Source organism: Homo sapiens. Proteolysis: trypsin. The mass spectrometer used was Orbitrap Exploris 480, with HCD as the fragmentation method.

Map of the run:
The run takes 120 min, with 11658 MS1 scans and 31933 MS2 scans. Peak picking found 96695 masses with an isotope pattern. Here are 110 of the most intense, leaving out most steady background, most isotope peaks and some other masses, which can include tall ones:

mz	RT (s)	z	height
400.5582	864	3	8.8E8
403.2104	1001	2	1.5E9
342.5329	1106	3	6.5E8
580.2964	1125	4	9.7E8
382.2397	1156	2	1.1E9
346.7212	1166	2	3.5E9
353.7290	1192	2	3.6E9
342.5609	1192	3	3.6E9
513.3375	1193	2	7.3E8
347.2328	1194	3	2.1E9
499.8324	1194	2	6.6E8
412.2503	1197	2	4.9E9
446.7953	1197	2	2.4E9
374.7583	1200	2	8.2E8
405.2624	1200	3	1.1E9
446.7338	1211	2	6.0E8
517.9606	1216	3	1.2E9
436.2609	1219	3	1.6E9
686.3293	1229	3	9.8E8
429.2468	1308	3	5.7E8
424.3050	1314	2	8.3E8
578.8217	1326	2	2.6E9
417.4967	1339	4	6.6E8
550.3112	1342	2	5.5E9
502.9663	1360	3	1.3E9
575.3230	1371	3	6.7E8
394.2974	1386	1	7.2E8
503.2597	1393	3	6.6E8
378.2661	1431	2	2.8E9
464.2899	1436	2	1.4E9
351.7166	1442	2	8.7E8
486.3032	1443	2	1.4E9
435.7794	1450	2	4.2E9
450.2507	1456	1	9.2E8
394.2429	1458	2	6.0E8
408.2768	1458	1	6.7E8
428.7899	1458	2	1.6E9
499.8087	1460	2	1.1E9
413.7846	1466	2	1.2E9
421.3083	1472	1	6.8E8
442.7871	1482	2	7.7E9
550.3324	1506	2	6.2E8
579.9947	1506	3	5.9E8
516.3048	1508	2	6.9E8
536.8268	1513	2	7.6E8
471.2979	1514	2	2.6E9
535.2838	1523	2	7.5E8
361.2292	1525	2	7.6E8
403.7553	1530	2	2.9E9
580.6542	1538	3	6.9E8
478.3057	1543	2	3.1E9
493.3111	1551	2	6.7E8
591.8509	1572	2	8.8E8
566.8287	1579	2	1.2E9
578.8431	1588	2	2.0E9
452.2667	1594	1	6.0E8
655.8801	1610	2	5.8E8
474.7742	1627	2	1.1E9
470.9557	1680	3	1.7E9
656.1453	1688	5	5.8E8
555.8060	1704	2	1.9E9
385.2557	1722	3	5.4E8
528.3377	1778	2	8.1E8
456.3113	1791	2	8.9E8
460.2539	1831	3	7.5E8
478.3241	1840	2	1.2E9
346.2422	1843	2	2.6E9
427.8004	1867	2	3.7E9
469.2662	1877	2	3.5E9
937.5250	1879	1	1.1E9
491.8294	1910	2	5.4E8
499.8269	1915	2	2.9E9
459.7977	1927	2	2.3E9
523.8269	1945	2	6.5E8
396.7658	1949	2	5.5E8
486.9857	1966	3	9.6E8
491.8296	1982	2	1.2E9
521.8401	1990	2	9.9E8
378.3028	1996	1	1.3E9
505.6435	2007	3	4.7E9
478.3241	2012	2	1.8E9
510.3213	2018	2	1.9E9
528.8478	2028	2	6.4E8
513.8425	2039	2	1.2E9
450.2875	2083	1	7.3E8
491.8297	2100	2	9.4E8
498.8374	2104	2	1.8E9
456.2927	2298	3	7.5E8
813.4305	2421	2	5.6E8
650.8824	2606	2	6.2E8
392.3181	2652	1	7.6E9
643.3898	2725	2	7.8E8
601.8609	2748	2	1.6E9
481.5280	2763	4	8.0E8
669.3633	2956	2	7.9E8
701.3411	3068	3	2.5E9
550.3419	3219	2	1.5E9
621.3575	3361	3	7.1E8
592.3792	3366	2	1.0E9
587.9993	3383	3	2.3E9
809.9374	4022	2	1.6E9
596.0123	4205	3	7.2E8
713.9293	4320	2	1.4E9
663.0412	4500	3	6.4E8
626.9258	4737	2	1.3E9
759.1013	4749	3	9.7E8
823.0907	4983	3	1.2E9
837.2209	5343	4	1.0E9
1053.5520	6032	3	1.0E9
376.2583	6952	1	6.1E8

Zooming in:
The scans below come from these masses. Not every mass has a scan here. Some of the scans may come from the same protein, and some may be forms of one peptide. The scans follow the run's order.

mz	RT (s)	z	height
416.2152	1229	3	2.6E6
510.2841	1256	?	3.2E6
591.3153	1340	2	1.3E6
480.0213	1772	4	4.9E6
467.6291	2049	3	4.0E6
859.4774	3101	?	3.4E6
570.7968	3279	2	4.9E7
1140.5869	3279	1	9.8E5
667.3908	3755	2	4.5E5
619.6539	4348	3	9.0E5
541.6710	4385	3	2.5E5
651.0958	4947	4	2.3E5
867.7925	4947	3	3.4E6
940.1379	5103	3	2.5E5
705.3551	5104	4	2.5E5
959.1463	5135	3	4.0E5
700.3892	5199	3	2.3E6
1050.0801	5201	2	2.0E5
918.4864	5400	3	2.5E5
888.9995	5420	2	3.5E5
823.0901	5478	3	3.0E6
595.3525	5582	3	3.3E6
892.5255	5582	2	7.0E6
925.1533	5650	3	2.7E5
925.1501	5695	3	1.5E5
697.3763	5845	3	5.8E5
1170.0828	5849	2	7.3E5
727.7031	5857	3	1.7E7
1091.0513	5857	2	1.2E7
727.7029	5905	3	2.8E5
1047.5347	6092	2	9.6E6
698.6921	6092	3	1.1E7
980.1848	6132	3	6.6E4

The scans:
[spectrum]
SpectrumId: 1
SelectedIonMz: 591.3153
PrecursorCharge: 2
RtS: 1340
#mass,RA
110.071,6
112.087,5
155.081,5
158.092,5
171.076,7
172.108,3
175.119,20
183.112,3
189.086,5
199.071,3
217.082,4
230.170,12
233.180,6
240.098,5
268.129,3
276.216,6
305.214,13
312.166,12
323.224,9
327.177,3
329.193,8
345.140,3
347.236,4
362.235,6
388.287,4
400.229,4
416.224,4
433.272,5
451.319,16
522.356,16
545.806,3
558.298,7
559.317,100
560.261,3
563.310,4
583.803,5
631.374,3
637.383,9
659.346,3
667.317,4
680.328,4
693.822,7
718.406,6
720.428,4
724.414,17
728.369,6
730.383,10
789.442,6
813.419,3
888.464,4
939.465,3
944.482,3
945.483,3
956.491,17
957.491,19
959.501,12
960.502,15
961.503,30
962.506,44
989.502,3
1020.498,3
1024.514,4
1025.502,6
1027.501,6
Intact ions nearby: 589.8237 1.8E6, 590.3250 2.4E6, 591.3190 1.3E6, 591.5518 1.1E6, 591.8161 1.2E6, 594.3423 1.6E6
Best candidate: [TMTpro]-M[Oxidation]ATASAPGR
Reliability: 90%
Fragment annotation: 112.087 imm R-NH3, 158.092 y1-NH3, 175.119 y1, 305.214 whole tag, 312.166 y3-NH3, 329.193 y3, 400.229 y4, 558.298 y6, 559.317 parent-CH4SO++, 631.374 b4-CH4SO, 659.346 y7, 718.406 b5-CH4SO, 730.383 y8, 789.442 b6-CH4SO, 989.502 b8-H2O

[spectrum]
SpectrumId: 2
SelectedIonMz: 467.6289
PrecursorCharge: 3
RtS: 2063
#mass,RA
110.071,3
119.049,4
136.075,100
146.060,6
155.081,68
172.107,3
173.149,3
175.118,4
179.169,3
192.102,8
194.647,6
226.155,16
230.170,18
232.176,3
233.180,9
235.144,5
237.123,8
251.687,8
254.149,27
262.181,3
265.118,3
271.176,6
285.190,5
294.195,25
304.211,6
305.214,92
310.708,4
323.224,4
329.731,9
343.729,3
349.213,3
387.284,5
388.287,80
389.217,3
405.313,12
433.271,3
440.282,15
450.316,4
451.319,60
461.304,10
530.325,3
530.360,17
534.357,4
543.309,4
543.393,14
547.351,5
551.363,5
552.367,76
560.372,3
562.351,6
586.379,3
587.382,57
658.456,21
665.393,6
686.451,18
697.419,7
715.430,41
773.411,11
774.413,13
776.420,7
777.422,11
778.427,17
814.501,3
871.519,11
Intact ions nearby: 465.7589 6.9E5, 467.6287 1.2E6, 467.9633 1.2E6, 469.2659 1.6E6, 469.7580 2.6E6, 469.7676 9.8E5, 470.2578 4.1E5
Best candidate: K[TMTpro]PGVYTK[TMTpro]
Reliability: 80%
Lower-ranked matches: another sequence or form - 20%
Fragment annotation: 136.075 imm Y, 155.081 internal-PG, 237.123 internal-YT-CO, 254.149 internal-PGV, 265.118 internal-YT, 285.190 b3-H2O++, 294.195 b3++, 305.214 whole tag, 343.729 b4++, 349.213 y3-H2O++, 405.313 a1, 451.319 y1, 530.360 b2, 534.357 y2-H2O, 552.367 y2, 587.382 b3, 658.456 a4, 686.451 b4, 697.419 y3-H2O, 715.430 y3, 814.501 y4, 871.519 y5

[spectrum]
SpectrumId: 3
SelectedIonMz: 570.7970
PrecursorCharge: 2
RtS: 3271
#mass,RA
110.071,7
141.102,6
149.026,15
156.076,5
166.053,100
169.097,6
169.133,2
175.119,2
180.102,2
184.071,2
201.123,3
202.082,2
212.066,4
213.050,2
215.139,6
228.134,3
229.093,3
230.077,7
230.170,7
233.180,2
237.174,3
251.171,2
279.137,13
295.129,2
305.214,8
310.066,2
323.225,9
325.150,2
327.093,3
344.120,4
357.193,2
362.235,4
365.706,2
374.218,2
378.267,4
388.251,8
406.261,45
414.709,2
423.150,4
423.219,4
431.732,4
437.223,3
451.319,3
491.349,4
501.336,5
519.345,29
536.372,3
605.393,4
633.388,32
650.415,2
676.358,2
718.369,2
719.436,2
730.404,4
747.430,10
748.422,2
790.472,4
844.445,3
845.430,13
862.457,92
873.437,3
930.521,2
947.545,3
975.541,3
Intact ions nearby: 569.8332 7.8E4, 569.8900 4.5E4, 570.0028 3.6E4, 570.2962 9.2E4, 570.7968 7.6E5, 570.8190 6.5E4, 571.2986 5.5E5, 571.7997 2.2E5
Best candidate: [TMTpro]-TLNNDIM[Oxidation]
Reliability: 99%
Fragment annotation: 166.053 y1, 202.082 internal-ND-CO, 215.139 y2-CH4SO, 228.134 internal-LN, 229.093 internal-NN, 230.077 internal-ND, 279.137 y2, 305.214 whole tag, 344.120 internal-NND, 378.267 a1, 406.261 b1, 491.349 a2, 501.336 b2-H2O, 519.345 b2, 605.393 a3, 633.388 b3, 719.436 a4, 730.404 b4-NH3, 747.430 b4, 844.445 b5-H2O, 845.430 b5-NH3, 862.457 b5, 947.545 a6, 975.541 b6

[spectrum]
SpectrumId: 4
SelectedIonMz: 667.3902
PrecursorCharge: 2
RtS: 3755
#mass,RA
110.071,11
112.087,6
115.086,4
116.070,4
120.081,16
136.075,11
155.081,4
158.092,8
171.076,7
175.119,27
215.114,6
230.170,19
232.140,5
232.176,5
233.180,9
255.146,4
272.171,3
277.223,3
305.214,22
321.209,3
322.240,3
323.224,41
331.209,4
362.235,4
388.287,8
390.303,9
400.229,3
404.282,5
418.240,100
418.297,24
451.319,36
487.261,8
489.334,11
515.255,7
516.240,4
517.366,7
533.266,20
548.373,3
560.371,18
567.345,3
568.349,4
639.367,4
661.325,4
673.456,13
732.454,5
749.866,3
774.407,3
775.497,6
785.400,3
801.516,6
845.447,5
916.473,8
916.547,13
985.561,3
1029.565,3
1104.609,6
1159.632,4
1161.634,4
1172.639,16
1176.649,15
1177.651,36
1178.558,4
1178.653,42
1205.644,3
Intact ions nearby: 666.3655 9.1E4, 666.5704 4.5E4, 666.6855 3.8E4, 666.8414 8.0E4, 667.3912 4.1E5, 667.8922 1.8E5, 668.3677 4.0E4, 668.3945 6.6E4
Best candidate: [TMTpro]-LAALQN[Deamidated]SVGR
Reliability: 99%
Fragment annotation: 112.087 imm R-NH3, 158.092 y1-NH3, 175.119 y1, 215.114 y2-NH3, 232.140 y2, 305.214 whole tag, 331.209 y3, 390.303 a1, 400.229 y4-H2O, 418.240 y4, 418.297 b1, 489.334 b2, 515.255 y5-H2O, 516.240 y5-NH3, 533.266 y5, 560.371 b3, 661.325 y6, 673.456 b4, 774.407 y7, 801.516 b5, 845.447 y8, 916.547 b6, 985.561 b7-H2O

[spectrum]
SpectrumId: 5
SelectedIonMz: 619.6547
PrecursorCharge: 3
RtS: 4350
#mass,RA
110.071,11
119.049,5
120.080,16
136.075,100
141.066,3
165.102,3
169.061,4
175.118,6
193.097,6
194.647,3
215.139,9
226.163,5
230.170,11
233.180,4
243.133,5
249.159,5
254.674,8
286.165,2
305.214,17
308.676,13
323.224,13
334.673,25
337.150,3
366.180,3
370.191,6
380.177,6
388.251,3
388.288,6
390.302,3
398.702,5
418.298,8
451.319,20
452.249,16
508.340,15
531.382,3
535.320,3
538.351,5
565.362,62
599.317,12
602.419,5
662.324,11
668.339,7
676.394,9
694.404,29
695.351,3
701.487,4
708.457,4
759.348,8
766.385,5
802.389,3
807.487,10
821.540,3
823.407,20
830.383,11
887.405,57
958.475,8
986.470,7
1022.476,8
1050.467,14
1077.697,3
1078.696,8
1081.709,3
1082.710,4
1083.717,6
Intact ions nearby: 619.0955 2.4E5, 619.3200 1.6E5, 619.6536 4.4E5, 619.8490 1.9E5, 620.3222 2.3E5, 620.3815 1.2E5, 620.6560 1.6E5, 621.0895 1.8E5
Best candidate: [TMTpro]-M[Oxidation]FC[Carbamidomethyl]AGYLEGGK[TMTpro]
Reliability: 99%
Fragment annotation: 120.080 imm F, 136.075 imm Y, 215.139 internal-LE-CO, 226.163 y1++, 243.133 internal-LE, 254.674 y2++, 305.214 whole tag, 451.319 y1, 452.249 b1, 508.340 y2, 535.320 b2-CH4SO, 565.362 y3, 599.317 b2, 676.394 y4-H2O, 694.404 y4, 695.351 b3-CH4SO, 759.348 b3, 766.385 b4-CH4SO, 802.389 a4, 807.487 y5, 823.407 b5-CH4SO, 830.383 b4, 887.405 b5, 986.470 b6-CH4SO, 1022.476 a6, 1050.467 b6

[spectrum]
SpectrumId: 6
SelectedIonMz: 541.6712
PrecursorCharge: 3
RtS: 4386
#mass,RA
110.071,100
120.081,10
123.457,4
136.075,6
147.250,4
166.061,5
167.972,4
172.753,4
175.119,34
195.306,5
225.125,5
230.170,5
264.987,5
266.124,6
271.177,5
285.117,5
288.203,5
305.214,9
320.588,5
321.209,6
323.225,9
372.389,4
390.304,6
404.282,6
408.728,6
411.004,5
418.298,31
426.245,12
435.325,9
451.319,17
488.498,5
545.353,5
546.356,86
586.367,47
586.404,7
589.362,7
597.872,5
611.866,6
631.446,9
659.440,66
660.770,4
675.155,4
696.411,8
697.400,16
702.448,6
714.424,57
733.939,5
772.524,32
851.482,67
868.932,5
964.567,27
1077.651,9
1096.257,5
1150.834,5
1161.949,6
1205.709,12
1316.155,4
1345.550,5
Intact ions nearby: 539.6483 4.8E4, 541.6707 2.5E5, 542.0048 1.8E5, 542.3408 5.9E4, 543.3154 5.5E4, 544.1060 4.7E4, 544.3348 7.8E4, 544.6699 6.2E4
Best candidate: [TMTpro]-LQILHQGQLLR
Reliability: 99%
Fragment annotation: 110.071 imm H, 175.119 y1, 266.124 internal-HQ, 271.177 y2-NH3, 288.203 y2, 305.214 whole tag, 390.304 a1, 418.298 b1, 426.245 y7++, 546.356 b2, 586.367 y5, 611.866 b8++, 631.446 a3, 659.440 b3, 697.400 y6-NH3, 714.424 y6, 772.524 b4, 851.482 y7, 964.567 y8, 1077.651 y9, 1205.709 y10

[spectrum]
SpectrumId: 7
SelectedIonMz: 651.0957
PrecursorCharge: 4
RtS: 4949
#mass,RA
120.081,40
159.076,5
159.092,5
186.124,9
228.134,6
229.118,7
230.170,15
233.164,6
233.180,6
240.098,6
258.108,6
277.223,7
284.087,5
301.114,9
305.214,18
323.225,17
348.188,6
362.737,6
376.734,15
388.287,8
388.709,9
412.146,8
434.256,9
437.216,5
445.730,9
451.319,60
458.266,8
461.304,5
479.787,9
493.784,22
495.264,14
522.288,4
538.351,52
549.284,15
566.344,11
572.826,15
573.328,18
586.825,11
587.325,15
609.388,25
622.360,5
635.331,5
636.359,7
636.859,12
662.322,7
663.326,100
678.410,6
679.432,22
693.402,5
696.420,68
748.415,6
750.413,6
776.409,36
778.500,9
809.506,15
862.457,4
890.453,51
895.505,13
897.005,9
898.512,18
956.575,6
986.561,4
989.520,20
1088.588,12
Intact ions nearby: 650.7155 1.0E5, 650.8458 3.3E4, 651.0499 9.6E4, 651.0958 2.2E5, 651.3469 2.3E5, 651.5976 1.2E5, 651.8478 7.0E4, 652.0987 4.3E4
Best candidate: [TMTpro]-EDNINVVEGNEQFISASK[TMTpro]
Reliability: 99%
Fragment annotation: 120.081 imm F, 159.076 internal-SA, 228.134 internal-NI, 229.118 internal-VE, 240.098 internal-EQ-H2O, 258.108 internal-EQ, 301.114 internal-EGN, 305.214 whole tag, 434.256 b1, 451.319 y1, 538.351 y2, 549.284 b2, 609.388 y3, 635.331 a3, 663.326 b3, 678.410 y4-H2O, 696.420 y4, 748.415 a4, 776.409 b4, 809.506 y5, 862.457 a5, 890.453 b5, 956.575 y6, 989.520 b6, 1088.588 b7

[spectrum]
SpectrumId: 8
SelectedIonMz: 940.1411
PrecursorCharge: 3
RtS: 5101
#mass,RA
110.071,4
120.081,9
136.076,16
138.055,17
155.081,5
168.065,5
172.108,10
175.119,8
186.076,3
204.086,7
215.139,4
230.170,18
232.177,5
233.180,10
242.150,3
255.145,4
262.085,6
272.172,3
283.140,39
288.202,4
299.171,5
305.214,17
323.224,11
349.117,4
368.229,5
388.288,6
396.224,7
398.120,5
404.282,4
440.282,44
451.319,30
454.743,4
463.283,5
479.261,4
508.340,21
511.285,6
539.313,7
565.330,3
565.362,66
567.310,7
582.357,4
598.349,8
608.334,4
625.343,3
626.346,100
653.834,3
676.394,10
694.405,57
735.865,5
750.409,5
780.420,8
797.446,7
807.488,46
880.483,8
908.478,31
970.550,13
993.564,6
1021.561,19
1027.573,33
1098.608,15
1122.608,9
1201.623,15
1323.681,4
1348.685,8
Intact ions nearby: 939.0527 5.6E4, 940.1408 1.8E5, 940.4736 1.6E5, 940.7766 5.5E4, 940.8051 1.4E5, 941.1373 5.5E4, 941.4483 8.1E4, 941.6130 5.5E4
Compared with scan 5, the neutral mass is about 961.46 Da heavier. The peaks in common include that scan's y1, y2, y3, y4 and y5.
Best candidate: [TMTpro]-SAYPGQITSNM[Oxidation]FCAGYLEGGK[TMTpro]
Reliability: 99%
Fragment annotation: 120.081 imm F, 136.076 imm Y, 155.081 internal-PG, 215.139 internal-IT, 242.150 internal-QI, 262.085 internal-NM[Oxidation], 283.140 internal-PGQ, 299.171 internal-GQI, 305.214 whole tag, 349.117 internal-SNM[Oxidation], 396.224 internal-PGQI, 398.120 internal-M[Oxidation]FC, 451.319 y1, 463.283 b2, 508.340 y2, 565.362 y3, 598.349 a3, 608.334 b3-H2O, 626.346 b3, 676.394 y4-H2O, 694.405 y4, 780.420 b5, 807.488 y5, 880.483 a6, 908.478 b6, 970.550 y6, 993.564 a7, 1021.561 b7, 1027.573 y7, 1098.608 y8, 1122.608 b8, 1201.623 y9, 1323.681 b10, 1348.685 y10

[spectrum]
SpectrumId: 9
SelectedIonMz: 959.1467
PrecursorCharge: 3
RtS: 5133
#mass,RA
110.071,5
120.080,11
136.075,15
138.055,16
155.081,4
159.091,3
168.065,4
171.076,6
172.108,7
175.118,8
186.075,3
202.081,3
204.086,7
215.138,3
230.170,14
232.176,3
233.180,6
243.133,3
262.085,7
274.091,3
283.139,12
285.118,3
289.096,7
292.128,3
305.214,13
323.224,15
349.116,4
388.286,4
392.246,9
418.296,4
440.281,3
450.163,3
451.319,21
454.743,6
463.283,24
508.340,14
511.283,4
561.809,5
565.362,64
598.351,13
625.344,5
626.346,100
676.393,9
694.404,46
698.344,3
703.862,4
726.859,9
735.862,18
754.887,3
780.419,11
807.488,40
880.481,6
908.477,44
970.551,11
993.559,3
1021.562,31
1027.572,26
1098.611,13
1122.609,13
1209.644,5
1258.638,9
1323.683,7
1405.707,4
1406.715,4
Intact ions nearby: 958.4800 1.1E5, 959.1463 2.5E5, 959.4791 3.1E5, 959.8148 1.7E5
Compared with scan 8, this peptide measures about 57.02 Da heavier. Shared peaks include scan 8's y1, y2, y3, y4, y5, y6, y7 and y8. Shifted by that mass: scan 8's y9 to 1258.638, y10 to 1405.707.
Best candidate: [TMTpro]-SAYPGQITSNM[Oxidation]FC[Carbamidomethyl]AGYLEGGK[TMTpro]
Reliability: 99%
Fragment annotation: 120.080 imm F, 136.075 imm Y, 155.081 internal-PG, 202.081 internal-SN, 215.138 internal-IT, 243.133 internal-LE, 262.085 internal-NM[Oxidation], 283.139 internal-PGQ, 289.096 internal-C[Carbamidomethyl]AG, 292.128 internal-AGY, 305.214 whole tag, 349.116 internal-SNM[Oxidation], 392.246 b1, 450.163 internal-TSNM[Oxidation], 451.319 y1, 463.283 b2, 508.340 y2, 565.362 y3, 598.351 a3, 626.346 b3, 676.393 y4-H2O, 694.404 y4, 780.419 b5, 807.488 y5, 880.481 a6, 908.477 b6, 970.551 y6, 1021.562 b7, 1027.572 y7, 1098.611 y8, 1122.609 b8, 1209.644 b9, 1258.638 y9, 1323.683 b10, 1405.707 y10, 1406.715 b11-CH4SO

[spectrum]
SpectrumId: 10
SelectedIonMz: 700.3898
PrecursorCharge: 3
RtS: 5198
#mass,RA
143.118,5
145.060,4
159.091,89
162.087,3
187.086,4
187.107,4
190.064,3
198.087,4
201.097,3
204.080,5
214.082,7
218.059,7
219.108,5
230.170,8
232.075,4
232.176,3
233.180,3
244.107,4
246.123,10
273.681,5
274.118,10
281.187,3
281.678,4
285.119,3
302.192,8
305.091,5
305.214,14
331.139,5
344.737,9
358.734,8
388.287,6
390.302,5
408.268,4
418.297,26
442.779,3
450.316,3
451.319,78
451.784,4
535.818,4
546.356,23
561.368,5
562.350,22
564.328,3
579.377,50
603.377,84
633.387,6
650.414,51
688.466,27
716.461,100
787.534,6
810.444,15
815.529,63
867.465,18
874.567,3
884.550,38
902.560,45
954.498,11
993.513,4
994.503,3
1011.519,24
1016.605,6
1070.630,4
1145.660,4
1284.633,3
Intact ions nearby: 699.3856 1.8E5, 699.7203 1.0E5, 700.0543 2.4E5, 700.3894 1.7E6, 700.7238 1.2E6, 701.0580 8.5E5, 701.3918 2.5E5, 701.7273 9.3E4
Best candidate: [TMTpro]-LQGIVSWGSGC[Carbamidomethyl]AQK[TMTpro]
Reliability: 99%
Fragment annotation: 145.060 internal-GS, 159.091 imm W, 187.107 internal-VS, 190.064 internal-GC[Carbamidomethyl]-CO, 204.080 internal-C[Carbamidomethyl]A-CO, 218.059 internal-GC[Carbamidomethyl], 232.075 internal-C[Carbamidomethyl]A, 244.107 internal-WG, 246.123 internal-SW-CO, 274.118 internal-SW, 281.678 y2-NH3++, 305.091 internal-SGC[Carbamidomethyl], 305.214 whole tag, 331.139 internal-SWG, 390.302 a1, 418.297 b1, 451.319 y1, 546.356 b2, 561.368 y2-H2O, 562.350 y2-NH3, 579.377 y2, 603.377 b3, 633.387 y3-NH3, 650.414 y3, 688.466 a4, 716.461 b4, 787.534 a5, 810.444 y4, 815.529 b5, 867.465 y5, 874.567 a6, 884.550 b6-H2O, 902.560 b6, 954.498 y6, 993.513 y7-H2O, 1011.519 y7, 1070.630 b7-H2O, 1145.660 b8, 1284.633 y9

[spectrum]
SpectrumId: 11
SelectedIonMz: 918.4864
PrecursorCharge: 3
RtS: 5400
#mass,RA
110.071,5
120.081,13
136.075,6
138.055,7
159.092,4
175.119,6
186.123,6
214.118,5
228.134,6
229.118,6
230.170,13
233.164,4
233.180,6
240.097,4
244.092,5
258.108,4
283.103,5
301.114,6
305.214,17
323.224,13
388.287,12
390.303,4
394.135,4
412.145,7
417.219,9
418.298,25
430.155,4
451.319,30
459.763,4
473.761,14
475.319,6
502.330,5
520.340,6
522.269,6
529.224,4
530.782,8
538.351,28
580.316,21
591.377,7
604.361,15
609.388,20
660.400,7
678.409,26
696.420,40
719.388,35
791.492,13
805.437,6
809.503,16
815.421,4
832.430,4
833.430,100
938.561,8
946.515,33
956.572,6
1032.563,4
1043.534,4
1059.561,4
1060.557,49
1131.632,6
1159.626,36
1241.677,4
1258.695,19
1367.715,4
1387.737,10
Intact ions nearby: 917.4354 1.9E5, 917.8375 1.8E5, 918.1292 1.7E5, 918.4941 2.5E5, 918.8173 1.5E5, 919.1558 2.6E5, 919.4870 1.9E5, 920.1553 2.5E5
Best candidate: no peptide assigned

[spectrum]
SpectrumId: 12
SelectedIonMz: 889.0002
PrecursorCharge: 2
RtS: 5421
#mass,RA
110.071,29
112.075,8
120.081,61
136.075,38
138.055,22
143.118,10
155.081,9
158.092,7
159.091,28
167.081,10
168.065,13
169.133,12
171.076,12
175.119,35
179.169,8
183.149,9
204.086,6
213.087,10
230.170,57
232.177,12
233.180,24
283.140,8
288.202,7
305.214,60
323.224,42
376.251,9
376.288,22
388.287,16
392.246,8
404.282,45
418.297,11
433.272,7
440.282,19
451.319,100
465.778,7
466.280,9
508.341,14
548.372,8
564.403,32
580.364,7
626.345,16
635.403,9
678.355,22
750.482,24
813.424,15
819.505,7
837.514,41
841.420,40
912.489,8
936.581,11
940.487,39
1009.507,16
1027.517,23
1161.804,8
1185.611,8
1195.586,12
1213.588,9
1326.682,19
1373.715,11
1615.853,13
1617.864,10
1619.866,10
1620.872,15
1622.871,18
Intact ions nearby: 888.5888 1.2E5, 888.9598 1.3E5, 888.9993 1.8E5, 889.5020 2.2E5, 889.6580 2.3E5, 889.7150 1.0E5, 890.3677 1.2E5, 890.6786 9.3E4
Best candidate: [TMTpro]-VC[Carbamidomethyl]NYVSWIK[TMTpro]
Reliability: 99%
Fragment annotation: 136.075 imm Y, 159.091 imm W, 305.214 whole tag, 376.288 a1, 404.282 b1, 451.319 y1, 564.403 y2, 678.355 b3, 750.482 y3, 813.424 a4, 819.505 y4-H2O, 837.514 y4, 841.420 b4, 912.489 a5, 936.581 y5, 940.487 b5, 1009.507 b6-H2O, 1027.517 b6, 1195.586 b7-H2O, 1213.588 b7, 1326.682 b8, 1373.715 y8

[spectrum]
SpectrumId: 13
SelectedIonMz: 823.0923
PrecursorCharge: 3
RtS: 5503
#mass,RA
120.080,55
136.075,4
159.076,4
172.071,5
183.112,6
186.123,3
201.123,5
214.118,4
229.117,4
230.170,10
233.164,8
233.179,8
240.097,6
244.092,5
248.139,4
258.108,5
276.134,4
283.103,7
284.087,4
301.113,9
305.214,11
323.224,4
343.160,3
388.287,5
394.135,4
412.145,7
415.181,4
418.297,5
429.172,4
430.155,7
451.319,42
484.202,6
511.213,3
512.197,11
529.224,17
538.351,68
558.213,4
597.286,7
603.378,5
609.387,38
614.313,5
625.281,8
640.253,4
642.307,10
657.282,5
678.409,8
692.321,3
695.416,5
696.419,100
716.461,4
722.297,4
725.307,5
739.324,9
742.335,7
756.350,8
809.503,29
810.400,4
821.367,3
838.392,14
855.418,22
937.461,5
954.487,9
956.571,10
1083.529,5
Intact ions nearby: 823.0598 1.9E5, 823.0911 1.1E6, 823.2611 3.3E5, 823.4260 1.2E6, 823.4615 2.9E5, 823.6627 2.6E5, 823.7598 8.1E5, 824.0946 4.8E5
Compared with scan 7, this peptide measures about 134.10 Da lighter. Recurring here: scan 7's y1, y2, y3, y4, y5 and y6. Moved by the same mass: scan 7's b2 to 415.181 (b4 here), b3 to 529.224 (b5 here), b4 to 642.307 (b6 here), b5 to 756.350 (b7 here), b6 to 855.418 (b8 here).
Best candidate: LGEDNINVVEGNEQFISASK[TMTpro]
Reliability: 99%
Fragment annotation: 120.080 imm F, 159.076 internal-SA, 172.071 internal-GN, 183.112 internal-IS-H2O, 186.123 internal-NV-CO, 201.123 internal-IS, 214.118 internal-NV, 229.117 internal-VE, 240.097 internal-EQ-H2O, 244.092 internal-NE, 248.139 internal-QF-CO, 258.108 internal-EQ, 276.134 internal-QF, 283.103 internal-EGN-H2O, 301.113 internal-EGN, 305.214 whole tag, 343.160 internal-DNI, 415.181 b4, 429.172 internal-GNEQ, 430.155 internal-EGNE, 451.319 y1, 511.213 b5-H2O, 512.197 b5-NH3, 529.224 b5, 538.351 y2, 609.387 y3, 614.313 a6, 625.281 b6-NH3, 642.307 b6, 678.409 y4-H2O, 696.419 y4, 739.324 b7-NH3, 756.350 b7, 809.503 y5, 838.392 b8-NH3, 855.418 b8, 937.461 b9-NH3, 954.487 b9, 956.571 y6, 1083.529 b10

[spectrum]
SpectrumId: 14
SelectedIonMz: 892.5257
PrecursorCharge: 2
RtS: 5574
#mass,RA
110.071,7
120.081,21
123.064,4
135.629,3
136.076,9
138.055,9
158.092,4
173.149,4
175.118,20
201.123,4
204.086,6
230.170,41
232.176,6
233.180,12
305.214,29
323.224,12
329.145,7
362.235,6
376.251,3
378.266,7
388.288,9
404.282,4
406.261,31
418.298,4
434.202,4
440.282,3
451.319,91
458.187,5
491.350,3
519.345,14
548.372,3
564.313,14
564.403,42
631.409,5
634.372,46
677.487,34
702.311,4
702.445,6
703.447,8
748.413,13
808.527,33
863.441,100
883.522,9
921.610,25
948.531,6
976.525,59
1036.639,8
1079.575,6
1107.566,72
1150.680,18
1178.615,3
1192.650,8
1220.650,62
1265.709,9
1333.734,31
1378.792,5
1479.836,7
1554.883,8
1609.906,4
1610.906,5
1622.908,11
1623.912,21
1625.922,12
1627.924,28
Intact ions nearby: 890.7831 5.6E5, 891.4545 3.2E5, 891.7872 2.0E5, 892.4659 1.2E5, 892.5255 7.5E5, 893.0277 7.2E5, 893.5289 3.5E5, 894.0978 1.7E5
Best candidate: [TMTpro]-TLN[Deamidated]NDIMLIK[TMTpro]
Reliability: 99%
Fragment annotation: 305.214 whole tag, 378.266 a1, 406.261 b1, 451.319 y1, 458.187 internal-LN[Deamidated]ND, 491.350 a2, 519.345 b2, 564.403 y2, 634.372 b3, 677.487 y3, 748.413 b4, 808.527 y4, 863.441 b5, 883.522 parent-H2O++, 921.610 y5, 948.531 a6, 976.525 b6, 1036.639 y6, 1079.575 a7, 1107.566 b7, 1150.680 y7, 1192.650 a8, 1220.650 b8, 1265.709 y8, 1333.734 b9, 1378.792 y9

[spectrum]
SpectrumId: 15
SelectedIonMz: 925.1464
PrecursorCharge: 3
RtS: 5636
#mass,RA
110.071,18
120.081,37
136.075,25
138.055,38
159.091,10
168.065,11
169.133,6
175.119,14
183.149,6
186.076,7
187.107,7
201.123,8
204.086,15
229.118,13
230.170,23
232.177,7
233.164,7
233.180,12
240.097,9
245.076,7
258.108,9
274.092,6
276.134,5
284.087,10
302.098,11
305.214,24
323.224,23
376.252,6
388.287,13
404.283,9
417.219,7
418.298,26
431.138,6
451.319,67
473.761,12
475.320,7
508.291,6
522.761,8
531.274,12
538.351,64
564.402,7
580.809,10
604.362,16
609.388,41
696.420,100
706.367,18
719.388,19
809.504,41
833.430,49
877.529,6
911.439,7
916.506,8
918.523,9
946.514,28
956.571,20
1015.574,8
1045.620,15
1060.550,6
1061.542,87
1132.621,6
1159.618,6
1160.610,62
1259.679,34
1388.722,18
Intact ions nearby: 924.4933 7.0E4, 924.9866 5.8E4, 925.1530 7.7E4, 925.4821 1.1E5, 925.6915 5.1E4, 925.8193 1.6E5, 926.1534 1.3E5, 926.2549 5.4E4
Relative to scan 13, this peptide measures about 306.16 Da heavier. The peaks in common include that scan's y1, y2, y3, y4, y5 and y6.
Best candidate: [TMTpro]-LGEDNIN[Deamidated]VVEGN[Deamidated]EQFISASK[TMTpro]
Reliability: 70%
Lower-ranked matches: [TMTpro]-LGEDNIN[Deamidated]VVEGNEQ[Deamidated]FISASK[TMTpro] - 25%
These differ only in where the modification sits.
Fragment annotation for the leading candidate: 120.081 imm F, 201.123 internal-IS, 229.118 internal-IN[Deamidated], 240.097 internal-EQ-H2O, 245.076 internal-ED, 258.108 internal-EQ, 276.134 internal-QF, 284.087 internal-GED-H2O, 302.098 internal-GED, 305.214 whole tag, 418.298 b1, 431.138 internal-EGN[Deamidated]E, 451.319 y1, 475.320 b2, 538.351 y2, 604.362 b3, 609.388 y3, 696.420 y4, 719.388 b4, 809.504 y5, 833.430 b5, 918.523 a6, 946.514 b6, 956.571 y6, 1061.542 b7, 1132.621 a8, 1160.610 b8, 1259.679 b9, 1388.722 b10

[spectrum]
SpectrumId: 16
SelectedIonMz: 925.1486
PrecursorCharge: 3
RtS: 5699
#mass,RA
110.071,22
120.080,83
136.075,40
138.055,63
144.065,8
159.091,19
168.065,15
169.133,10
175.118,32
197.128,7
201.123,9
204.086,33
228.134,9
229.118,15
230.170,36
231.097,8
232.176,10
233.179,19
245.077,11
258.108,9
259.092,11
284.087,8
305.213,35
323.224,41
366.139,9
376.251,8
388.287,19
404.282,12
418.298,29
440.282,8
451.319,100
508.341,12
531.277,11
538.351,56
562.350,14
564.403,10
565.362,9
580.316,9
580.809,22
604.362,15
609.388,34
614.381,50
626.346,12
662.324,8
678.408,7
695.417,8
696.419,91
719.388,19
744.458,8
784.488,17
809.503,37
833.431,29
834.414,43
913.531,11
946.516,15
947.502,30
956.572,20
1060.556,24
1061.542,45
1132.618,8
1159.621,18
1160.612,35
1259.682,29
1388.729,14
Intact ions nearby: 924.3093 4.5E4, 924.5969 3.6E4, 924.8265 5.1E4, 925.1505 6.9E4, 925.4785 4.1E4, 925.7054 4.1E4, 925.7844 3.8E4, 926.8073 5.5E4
Best candidate: [TMTpro]-LGEDN[Deamidated]INVVEGN[Deamidated]EQFISASK[TMTpro]
Reliability: 50%
Lower-ranked matches: [TMTpro]-LGEDNIN[Deamidated]VVEGN[Deamidated]EQFISASK[TMTpro] - 25%; [TMTpro]-LGEDN[Deamidated]INVVEGNEQ[Deamidated]FISASK[TMTpro] - 15%; [TMTpro]-LGEDNIN[Deamidated]VVEGNEQ[Deamidated]FISASK[TMTpro] - 10%
These differ only in where the modification sits.
Fragment annotation for the leading candidate: 120.080 imm F, 201.123 internal-IS, 228.134 internal-IN, 229.118 internal-N[Deamidated]I, 245.077 internal-ED, 258.108 internal-EQ, 305.213 whole tag, 418.298 b1, 451.319 y1, 538.351 y2, 604.362 b3, 609.388 y3, 678.408 y4-H2O, 696.419 y4, 719.388 b4, 809.503 y5, 834.414 b5, 947.502 b6, 956.572 y6, 1061.542 b7, 1132.618 a8, 1160.612 b8, 1259.682 b9, 1388.729 b10

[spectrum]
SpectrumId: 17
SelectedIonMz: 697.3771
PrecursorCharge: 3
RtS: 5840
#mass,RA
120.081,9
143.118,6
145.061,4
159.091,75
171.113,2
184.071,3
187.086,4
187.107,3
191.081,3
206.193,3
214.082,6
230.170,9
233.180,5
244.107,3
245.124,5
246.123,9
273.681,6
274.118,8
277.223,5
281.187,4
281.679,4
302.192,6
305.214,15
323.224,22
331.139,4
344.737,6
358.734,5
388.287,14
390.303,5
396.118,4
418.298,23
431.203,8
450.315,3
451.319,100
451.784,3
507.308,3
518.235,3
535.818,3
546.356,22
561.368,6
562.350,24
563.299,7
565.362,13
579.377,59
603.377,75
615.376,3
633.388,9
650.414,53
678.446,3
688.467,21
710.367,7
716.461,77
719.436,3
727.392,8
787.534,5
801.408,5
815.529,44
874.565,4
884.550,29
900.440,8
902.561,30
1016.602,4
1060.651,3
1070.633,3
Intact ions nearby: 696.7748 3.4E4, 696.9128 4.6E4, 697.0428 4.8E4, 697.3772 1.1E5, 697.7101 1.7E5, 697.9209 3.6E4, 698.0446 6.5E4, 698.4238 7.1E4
Relative to scan 10, this peptide measures about 9.04 Da lighter. Recurring here: scan 10's b2, b3, b4, b5, b6, y1, y2 and y3. Moved by the same mass: scan 10's y4 to 801.408.
Best candidate: [TMTpro]-LQGIVSWGSGC[Trioxidation]AQK[TMTpro]
Reliability: 90%
Fragment annotation: 143.118 internal-GI-CO, 145.061 internal-GS, 159.091 imm W, 171.113 internal-GI, 187.107 internal-VS, 244.107 internal-WG, 246.123 internal-SW-CO, 274.118 internal-SW, 281.679 y2-NH3++, 305.214 whole tag, 331.139 internal-SWG, 390.303 a1, 418.298 b1, 451.319 y1, 546.356 b2, 561.368 y2-H2O, 562.350 y2-NH3, 579.377 y2, 603.377 b3, 633.388 y3-NH3, 650.414 y3, 688.467 a4, 716.461 b4, 787.534 a5, 801.408 y4, 815.529 b5, 874.565 a6, 884.550 b6-H2O, 902.561 b6, 1070.633 b7-H2O

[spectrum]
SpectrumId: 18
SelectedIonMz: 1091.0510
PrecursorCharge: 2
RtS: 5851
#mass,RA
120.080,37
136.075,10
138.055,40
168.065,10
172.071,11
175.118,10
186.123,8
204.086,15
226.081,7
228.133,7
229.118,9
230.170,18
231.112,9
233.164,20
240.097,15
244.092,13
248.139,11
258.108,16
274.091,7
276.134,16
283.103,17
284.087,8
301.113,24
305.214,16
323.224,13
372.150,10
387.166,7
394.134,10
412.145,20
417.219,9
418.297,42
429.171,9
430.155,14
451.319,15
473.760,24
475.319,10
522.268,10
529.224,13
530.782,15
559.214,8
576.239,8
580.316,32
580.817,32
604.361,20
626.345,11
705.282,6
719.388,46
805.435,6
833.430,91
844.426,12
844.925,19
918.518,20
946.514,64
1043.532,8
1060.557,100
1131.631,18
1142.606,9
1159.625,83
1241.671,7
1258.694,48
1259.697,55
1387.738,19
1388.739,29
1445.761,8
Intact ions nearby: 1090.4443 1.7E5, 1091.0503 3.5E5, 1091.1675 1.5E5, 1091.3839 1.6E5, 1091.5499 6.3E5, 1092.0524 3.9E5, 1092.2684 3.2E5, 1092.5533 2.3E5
Best candidate: [TMTpro]-LGEDNINVVEGNEQFIS
Reliability: 99%
Fragment annotation: 120.080 imm F, 172.071 internal-GN, 226.081 internal-NE-H2O, 228.133 internal-NI, 229.118 internal-VE, 240.097 internal-EQ-H2O, 244.092 internal-NE, 248.139 internal-QF-CO, 258.108 internal-EQ, 276.134 internal-QF, 283.103 internal-EGN-H2O, 301.113 internal-EGN, 305.214 whole tag, 372.150 internal-NEQ, 418.297 b1, 429.171 internal-GNEQ, 430.155 internal-EGNE, 475.319 b2, 604.361 b3, 719.388 b4, 805.435 a5, 833.430 b5, 918.518 a6, 946.514 b6, 1043.532 b7-NH3, 1060.557 b7, 1131.631 a8, 1142.606 b8-NH3, 1159.625 b8, 1241.671 b9-NH3, 1258.694 b9, 1259.697 b9 M+1, 1387.738 b10, 1388.739 b10 M+1

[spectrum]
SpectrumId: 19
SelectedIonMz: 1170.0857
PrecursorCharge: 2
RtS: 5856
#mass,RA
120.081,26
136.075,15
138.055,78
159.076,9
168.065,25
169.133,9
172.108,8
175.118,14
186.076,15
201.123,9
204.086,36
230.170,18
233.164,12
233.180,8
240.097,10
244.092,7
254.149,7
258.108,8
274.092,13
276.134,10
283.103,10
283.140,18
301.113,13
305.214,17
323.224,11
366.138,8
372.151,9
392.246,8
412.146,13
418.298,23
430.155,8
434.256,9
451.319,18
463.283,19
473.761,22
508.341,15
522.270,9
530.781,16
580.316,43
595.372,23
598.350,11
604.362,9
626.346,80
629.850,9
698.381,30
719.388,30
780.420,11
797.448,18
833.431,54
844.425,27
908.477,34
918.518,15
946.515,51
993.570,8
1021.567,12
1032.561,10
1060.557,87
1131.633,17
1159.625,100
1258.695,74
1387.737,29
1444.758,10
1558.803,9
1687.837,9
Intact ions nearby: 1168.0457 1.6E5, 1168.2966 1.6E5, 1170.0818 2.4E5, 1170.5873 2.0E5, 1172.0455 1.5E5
Relative to scan 18, the neutral mass is about 158.07 Da heavier. Recurring here: that scan's b3, b4, b5, b6, b7, b8, b9 and b10.
Best candidate: [TMTpro]-LGEDNINVVEGNEQFISAS
Reliability: 99%
Fragment annotation: 120.081 imm F, 159.076 y2-H2O, 283.103 internal-EGN-H2O, 301.113 internal-EGN, 305.214 whole tag, 372.151 internal-NEQ, 418.298 b1, 430.155 internal-EGNE, 604.362 b3, 719.388 b4, 833.431 b5, 918.518 a6, 946.515 b6, 1032.561 a7, 1060.557 b7, 1131.633 a8, 1159.625 b8, 1258.695 b9, 1387.737 b10, 1444.758 b11, 1558.803 b12, 1687.837 b13

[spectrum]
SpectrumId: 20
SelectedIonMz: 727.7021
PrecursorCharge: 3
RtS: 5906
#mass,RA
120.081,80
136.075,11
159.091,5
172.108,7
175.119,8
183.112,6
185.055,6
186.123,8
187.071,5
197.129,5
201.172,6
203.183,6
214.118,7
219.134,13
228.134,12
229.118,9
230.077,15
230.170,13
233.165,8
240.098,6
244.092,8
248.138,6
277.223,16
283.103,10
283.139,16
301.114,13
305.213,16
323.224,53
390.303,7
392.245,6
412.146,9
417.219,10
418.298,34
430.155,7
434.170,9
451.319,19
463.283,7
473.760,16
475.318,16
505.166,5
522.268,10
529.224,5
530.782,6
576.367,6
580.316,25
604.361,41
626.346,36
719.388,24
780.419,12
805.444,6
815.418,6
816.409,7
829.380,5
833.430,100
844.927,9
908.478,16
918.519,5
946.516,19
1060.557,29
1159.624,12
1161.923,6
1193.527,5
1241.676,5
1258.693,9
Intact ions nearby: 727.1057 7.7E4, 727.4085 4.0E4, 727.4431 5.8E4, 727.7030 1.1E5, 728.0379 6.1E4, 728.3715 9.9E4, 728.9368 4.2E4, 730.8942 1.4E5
Same neutral mass as scan 18, in a different charge state. Shared peaks include that scan's b2, b3, b4, b5, b6, b7, b8 and b9.
Best candidate: [TMTpro]-LGEDNINVVEGNEQFIS
Reliability: 99%
Fragment annotation: 120.081 imm F, 186.123 internal-NV-CO, 187.071 internal-GE, 214.118 internal-NV, 219.134 y2, 228.134 internal-NI, 229.118 internal-VE, 230.077 internal-DN, 244.092 internal-NE, 283.103 internal-EGN-H2O, 301.114 internal-EGN, 305.213 whole tag, 390.303 a1, 418.298 b1, 430.155 internal-EGNE, 475.318 b2, 576.367 a3, 604.361 b3, 719.388 b4, 815.418 b5-H2O, 816.409 b5-NH3, 833.430 b5, 918.519 a6, 946.516 b6, 1060.557 b7, 1159.624 b8, 1241.676 b9-NH3, 1258.693 b9

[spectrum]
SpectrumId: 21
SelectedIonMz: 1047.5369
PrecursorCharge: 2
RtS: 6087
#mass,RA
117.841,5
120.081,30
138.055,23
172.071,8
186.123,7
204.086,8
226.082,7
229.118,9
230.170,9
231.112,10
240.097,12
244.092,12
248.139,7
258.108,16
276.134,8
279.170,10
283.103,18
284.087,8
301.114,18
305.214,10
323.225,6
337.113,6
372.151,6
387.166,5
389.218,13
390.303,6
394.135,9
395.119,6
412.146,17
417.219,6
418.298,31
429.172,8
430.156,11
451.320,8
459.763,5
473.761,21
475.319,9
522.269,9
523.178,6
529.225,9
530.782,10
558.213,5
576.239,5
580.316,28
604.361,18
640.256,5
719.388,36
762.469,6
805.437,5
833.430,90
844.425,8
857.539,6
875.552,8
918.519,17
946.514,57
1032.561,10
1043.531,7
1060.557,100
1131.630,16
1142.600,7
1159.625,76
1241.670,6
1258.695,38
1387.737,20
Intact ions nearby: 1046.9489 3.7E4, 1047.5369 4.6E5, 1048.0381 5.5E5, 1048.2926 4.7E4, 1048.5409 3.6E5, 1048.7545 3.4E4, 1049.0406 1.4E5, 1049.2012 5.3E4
Relative to scan 20, the neutral mass is about 87.03 Da lighter. The peaks in common include that scan's b2, b3, b4, b5, b6, b7, b8 and b9.
Best candidate: [TMTpro]-LGEDNINVVEGNEQFI
Reliability: 99%
Fragment annotation: 120.081 imm F, 172.071 internal-GN, 226.082 internal-NE-H2O, 229.118 internal-VE, 240.097 internal-EQ-H2O, 244.092 internal-NE, 248.139 internal-QF-CO, 258.108 internal-EQ, 276.134 internal-QF, 279.170 y2, 283.103 internal-EGN-H2O, 301.114 internal-EGN, 305.214 whole tag, 372.151 internal-NEQ, 389.218 y3-H2O, 390.303 a1, 418.298 b1, 429.172 internal-GNEQ, 430.156 internal-EGNE, 475.319 b2, 604.361 b3, 719.388 b4, 805.437 a5, 833.430 b5, 918.519 a6, 946.514 b6, 1032.561 a7, 1043.531 b7-NH3, 1060.557 b7, 1131.630 a8, 1142.600 b8-NH3, 1159.625 b8, 1241.670 b9-NH3, 1258.695 b9, 1387.737 b10

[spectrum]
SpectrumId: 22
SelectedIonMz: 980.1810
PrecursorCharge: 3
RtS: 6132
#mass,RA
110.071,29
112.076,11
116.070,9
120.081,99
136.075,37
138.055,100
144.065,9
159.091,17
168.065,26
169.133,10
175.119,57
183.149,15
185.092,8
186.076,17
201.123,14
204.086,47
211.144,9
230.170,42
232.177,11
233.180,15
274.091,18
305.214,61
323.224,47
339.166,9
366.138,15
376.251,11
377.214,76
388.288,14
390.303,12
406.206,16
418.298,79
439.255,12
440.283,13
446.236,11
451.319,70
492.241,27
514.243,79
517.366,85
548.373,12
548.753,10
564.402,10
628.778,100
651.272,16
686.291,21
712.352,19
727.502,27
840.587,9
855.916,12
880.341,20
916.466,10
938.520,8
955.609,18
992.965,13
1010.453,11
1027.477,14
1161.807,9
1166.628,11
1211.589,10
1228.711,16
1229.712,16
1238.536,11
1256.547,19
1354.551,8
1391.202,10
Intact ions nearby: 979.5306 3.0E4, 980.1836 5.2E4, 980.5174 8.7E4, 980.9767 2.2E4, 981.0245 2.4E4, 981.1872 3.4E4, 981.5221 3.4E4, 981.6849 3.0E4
Best candidate: [TMTpro]-LVPLLDTGDIIIDGGN[Deamidated]SEYRDTTR
Reliability: 99%
Fragment annotation: 136.075 imm Y, 175.119 y1, 183.149 internal-PL-CO, 211.144 internal-PL, 305.214 whole tag, 377.214 y3, 390.303 a1, 406.206 y6++, 418.298 b1, 439.255 internal-PLLD, 492.241 y4, 514.243 y8++, 517.366 b2, 628.778 y11++, 686.291 y12++, 727.502 b4, 840.587 b5, 855.916 y15++, 955.609 b6, 1010.453 y8-NH3, 1027.477 y8, 1211.589 y22++, 1228.711 b9, 1229.712 b9 M+1, 1238.536 y11-H2O, 1256.547 y11, 1354.551 y12-NH3

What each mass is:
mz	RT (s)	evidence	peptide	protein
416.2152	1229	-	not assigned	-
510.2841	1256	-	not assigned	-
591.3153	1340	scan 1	[TMTpro]-M[Oxidation]ATASAPGR	FBLN7
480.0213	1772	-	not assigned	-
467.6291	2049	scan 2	K[TMTpro]PGVYTK[TMTpro] (uncertain)	PRSS1 of Bos taurus (or a close relative), a contaminant, if the peptide is right
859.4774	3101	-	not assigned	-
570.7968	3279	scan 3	[TMTpro]-TLNNDIM[Oxidation]	PRSS1 of Bos taurus, a contaminant
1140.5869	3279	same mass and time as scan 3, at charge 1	[TMTpro]-TLNNDIM[Oxidation]	PRSS1 of Bos taurus, a contaminant
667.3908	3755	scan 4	[TMTpro]-LAALQN[Deamidated]SVGR	FBLN7
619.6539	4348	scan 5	[TMTpro]-M[Oxidation]FC[Carbamidomethyl]AGYLEGGK[TMTpro]	PRSS1 of Bos taurus, a contaminant
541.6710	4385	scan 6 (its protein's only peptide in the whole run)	[TMTpro]-LQILHQGQLLR	CHRD (rests on one peptide)
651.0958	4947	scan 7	[TMTpro]-EDNINVVEGNEQFISASK[TMTpro]	PRSS1 of Bos taurus, a contaminant
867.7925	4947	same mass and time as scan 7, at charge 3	[TMTpro]-EDNINVVEGNEQFISASK[TMTpro]	PRSS1 of Bos taurus, a contaminant
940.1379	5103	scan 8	[TMTpro]-SAYPGQITSNM[Oxidation]FCAGYLEGGK[TMTpro]	PRSS1 of Bos taurus, a contaminant
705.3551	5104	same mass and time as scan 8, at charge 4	[TMTpro]-SAYPGQITSNM[Oxidation]FCAGYLEGGK[TMTpro]	PRSS1 of Bos taurus, a contaminant
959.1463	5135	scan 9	[TMTpro]-SAYPGQITSNM[Oxidation]FC[Carbamidomethyl]AGYLEGGK[TMTpro]	PRSS1 of Bos taurus, a contaminant
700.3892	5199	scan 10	[TMTpro]-LQGIVSWGSGC[Carbamidomethyl]AQK[TMTpro]	PRSS1 of Bos taurus, a contaminant
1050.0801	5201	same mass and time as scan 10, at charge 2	[TMTpro]-LQGIVSWGSGC[Carbamidomethyl]AQK[TMTpro]	PRSS1 of Bos taurus, a contaminant
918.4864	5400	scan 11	not assigned	-
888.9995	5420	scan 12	[TMTpro]-VC[Carbamidomethyl]NYVSWIK[TMTpro]	PRSS1 of Bos taurus, a contaminant
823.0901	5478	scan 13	LGEDNINVVEGNEQFISASK[TMTpro]	PRSS1 of Bos taurus, a contaminant
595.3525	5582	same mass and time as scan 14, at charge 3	[TMTpro]-TLN[Deamidated]NDIMLIK[TMTpro]	PRSS1 of Bos taurus, a contaminant
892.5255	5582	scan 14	[TMTpro]-TLN[Deamidated]NDIMLIK[TMTpro]	PRSS1 of Bos taurus, a contaminant
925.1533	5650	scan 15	[TMTpro]-LGEDNIN[Deamidated]VVEGN[Deamidated]EQFISASK[TMTpro] (site uncertain)	PRSS1 of Bos taurus, a contaminant
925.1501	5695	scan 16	[TMTpro]-LGEDN[Deamidated]INVVEGN[Deamidated]EQFISASK[TMTpro] (site uncertain)	PRSS1 of Bos taurus, a contaminant
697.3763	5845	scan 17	[TMTpro]-LQGIVSWGSGC[Trioxidation]AQK[TMTpro]	PRSS1 of Bos taurus, a contaminant
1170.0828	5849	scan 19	[TMTpro]-LGEDNINVVEGNEQFISAS	PRSS1 of Bos taurus, a contaminant
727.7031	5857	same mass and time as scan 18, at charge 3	[TMTpro]-LGEDNINVVEGNEQFIS	PRSS1 of Bos taurus, a contaminant
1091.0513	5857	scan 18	[TMTpro]-LGEDNINVVEGNEQFIS	PRSS1 of Bos taurus, a contaminant
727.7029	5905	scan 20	[TMTpro]-LGEDNINVVEGNEQFIS	PRSS1 of Bos taurus, a contaminant
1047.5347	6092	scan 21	[TMTpro]-LGEDNINVVEGNEQFI	PRSS1 of Bos taurus, a contaminant
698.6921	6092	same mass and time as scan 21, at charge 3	[TMTpro]-LGEDNINVVEGNEQFI	PRSS1 of Bos taurus, a contaminant
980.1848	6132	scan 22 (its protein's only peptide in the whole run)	[TMTpro]-LVPLLDTGDIIIDGGN[Deamidated]SEYRDTTR	PGD (rests on one peptide)

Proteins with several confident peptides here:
- Scans 1 and 4: 2 peptides of Fibulin-7 (FBLN7, Q53RD9). These scans cover residues 62-71 and 357-365 of its 439 residues.
- Scans 3, 5, 7, 8, 9, 10, 12, 13, 14, 15, 16, 17, 18, 19, 20 and 21: 11 peptides of Serine protease 1 (PRSS1, P00760, Bos taurus), a common contaminant. These scans cover residues 73-92, 103-112, 173-193, 210-223 and 232-240 of its 246 residues. Scan 2 may belong here too.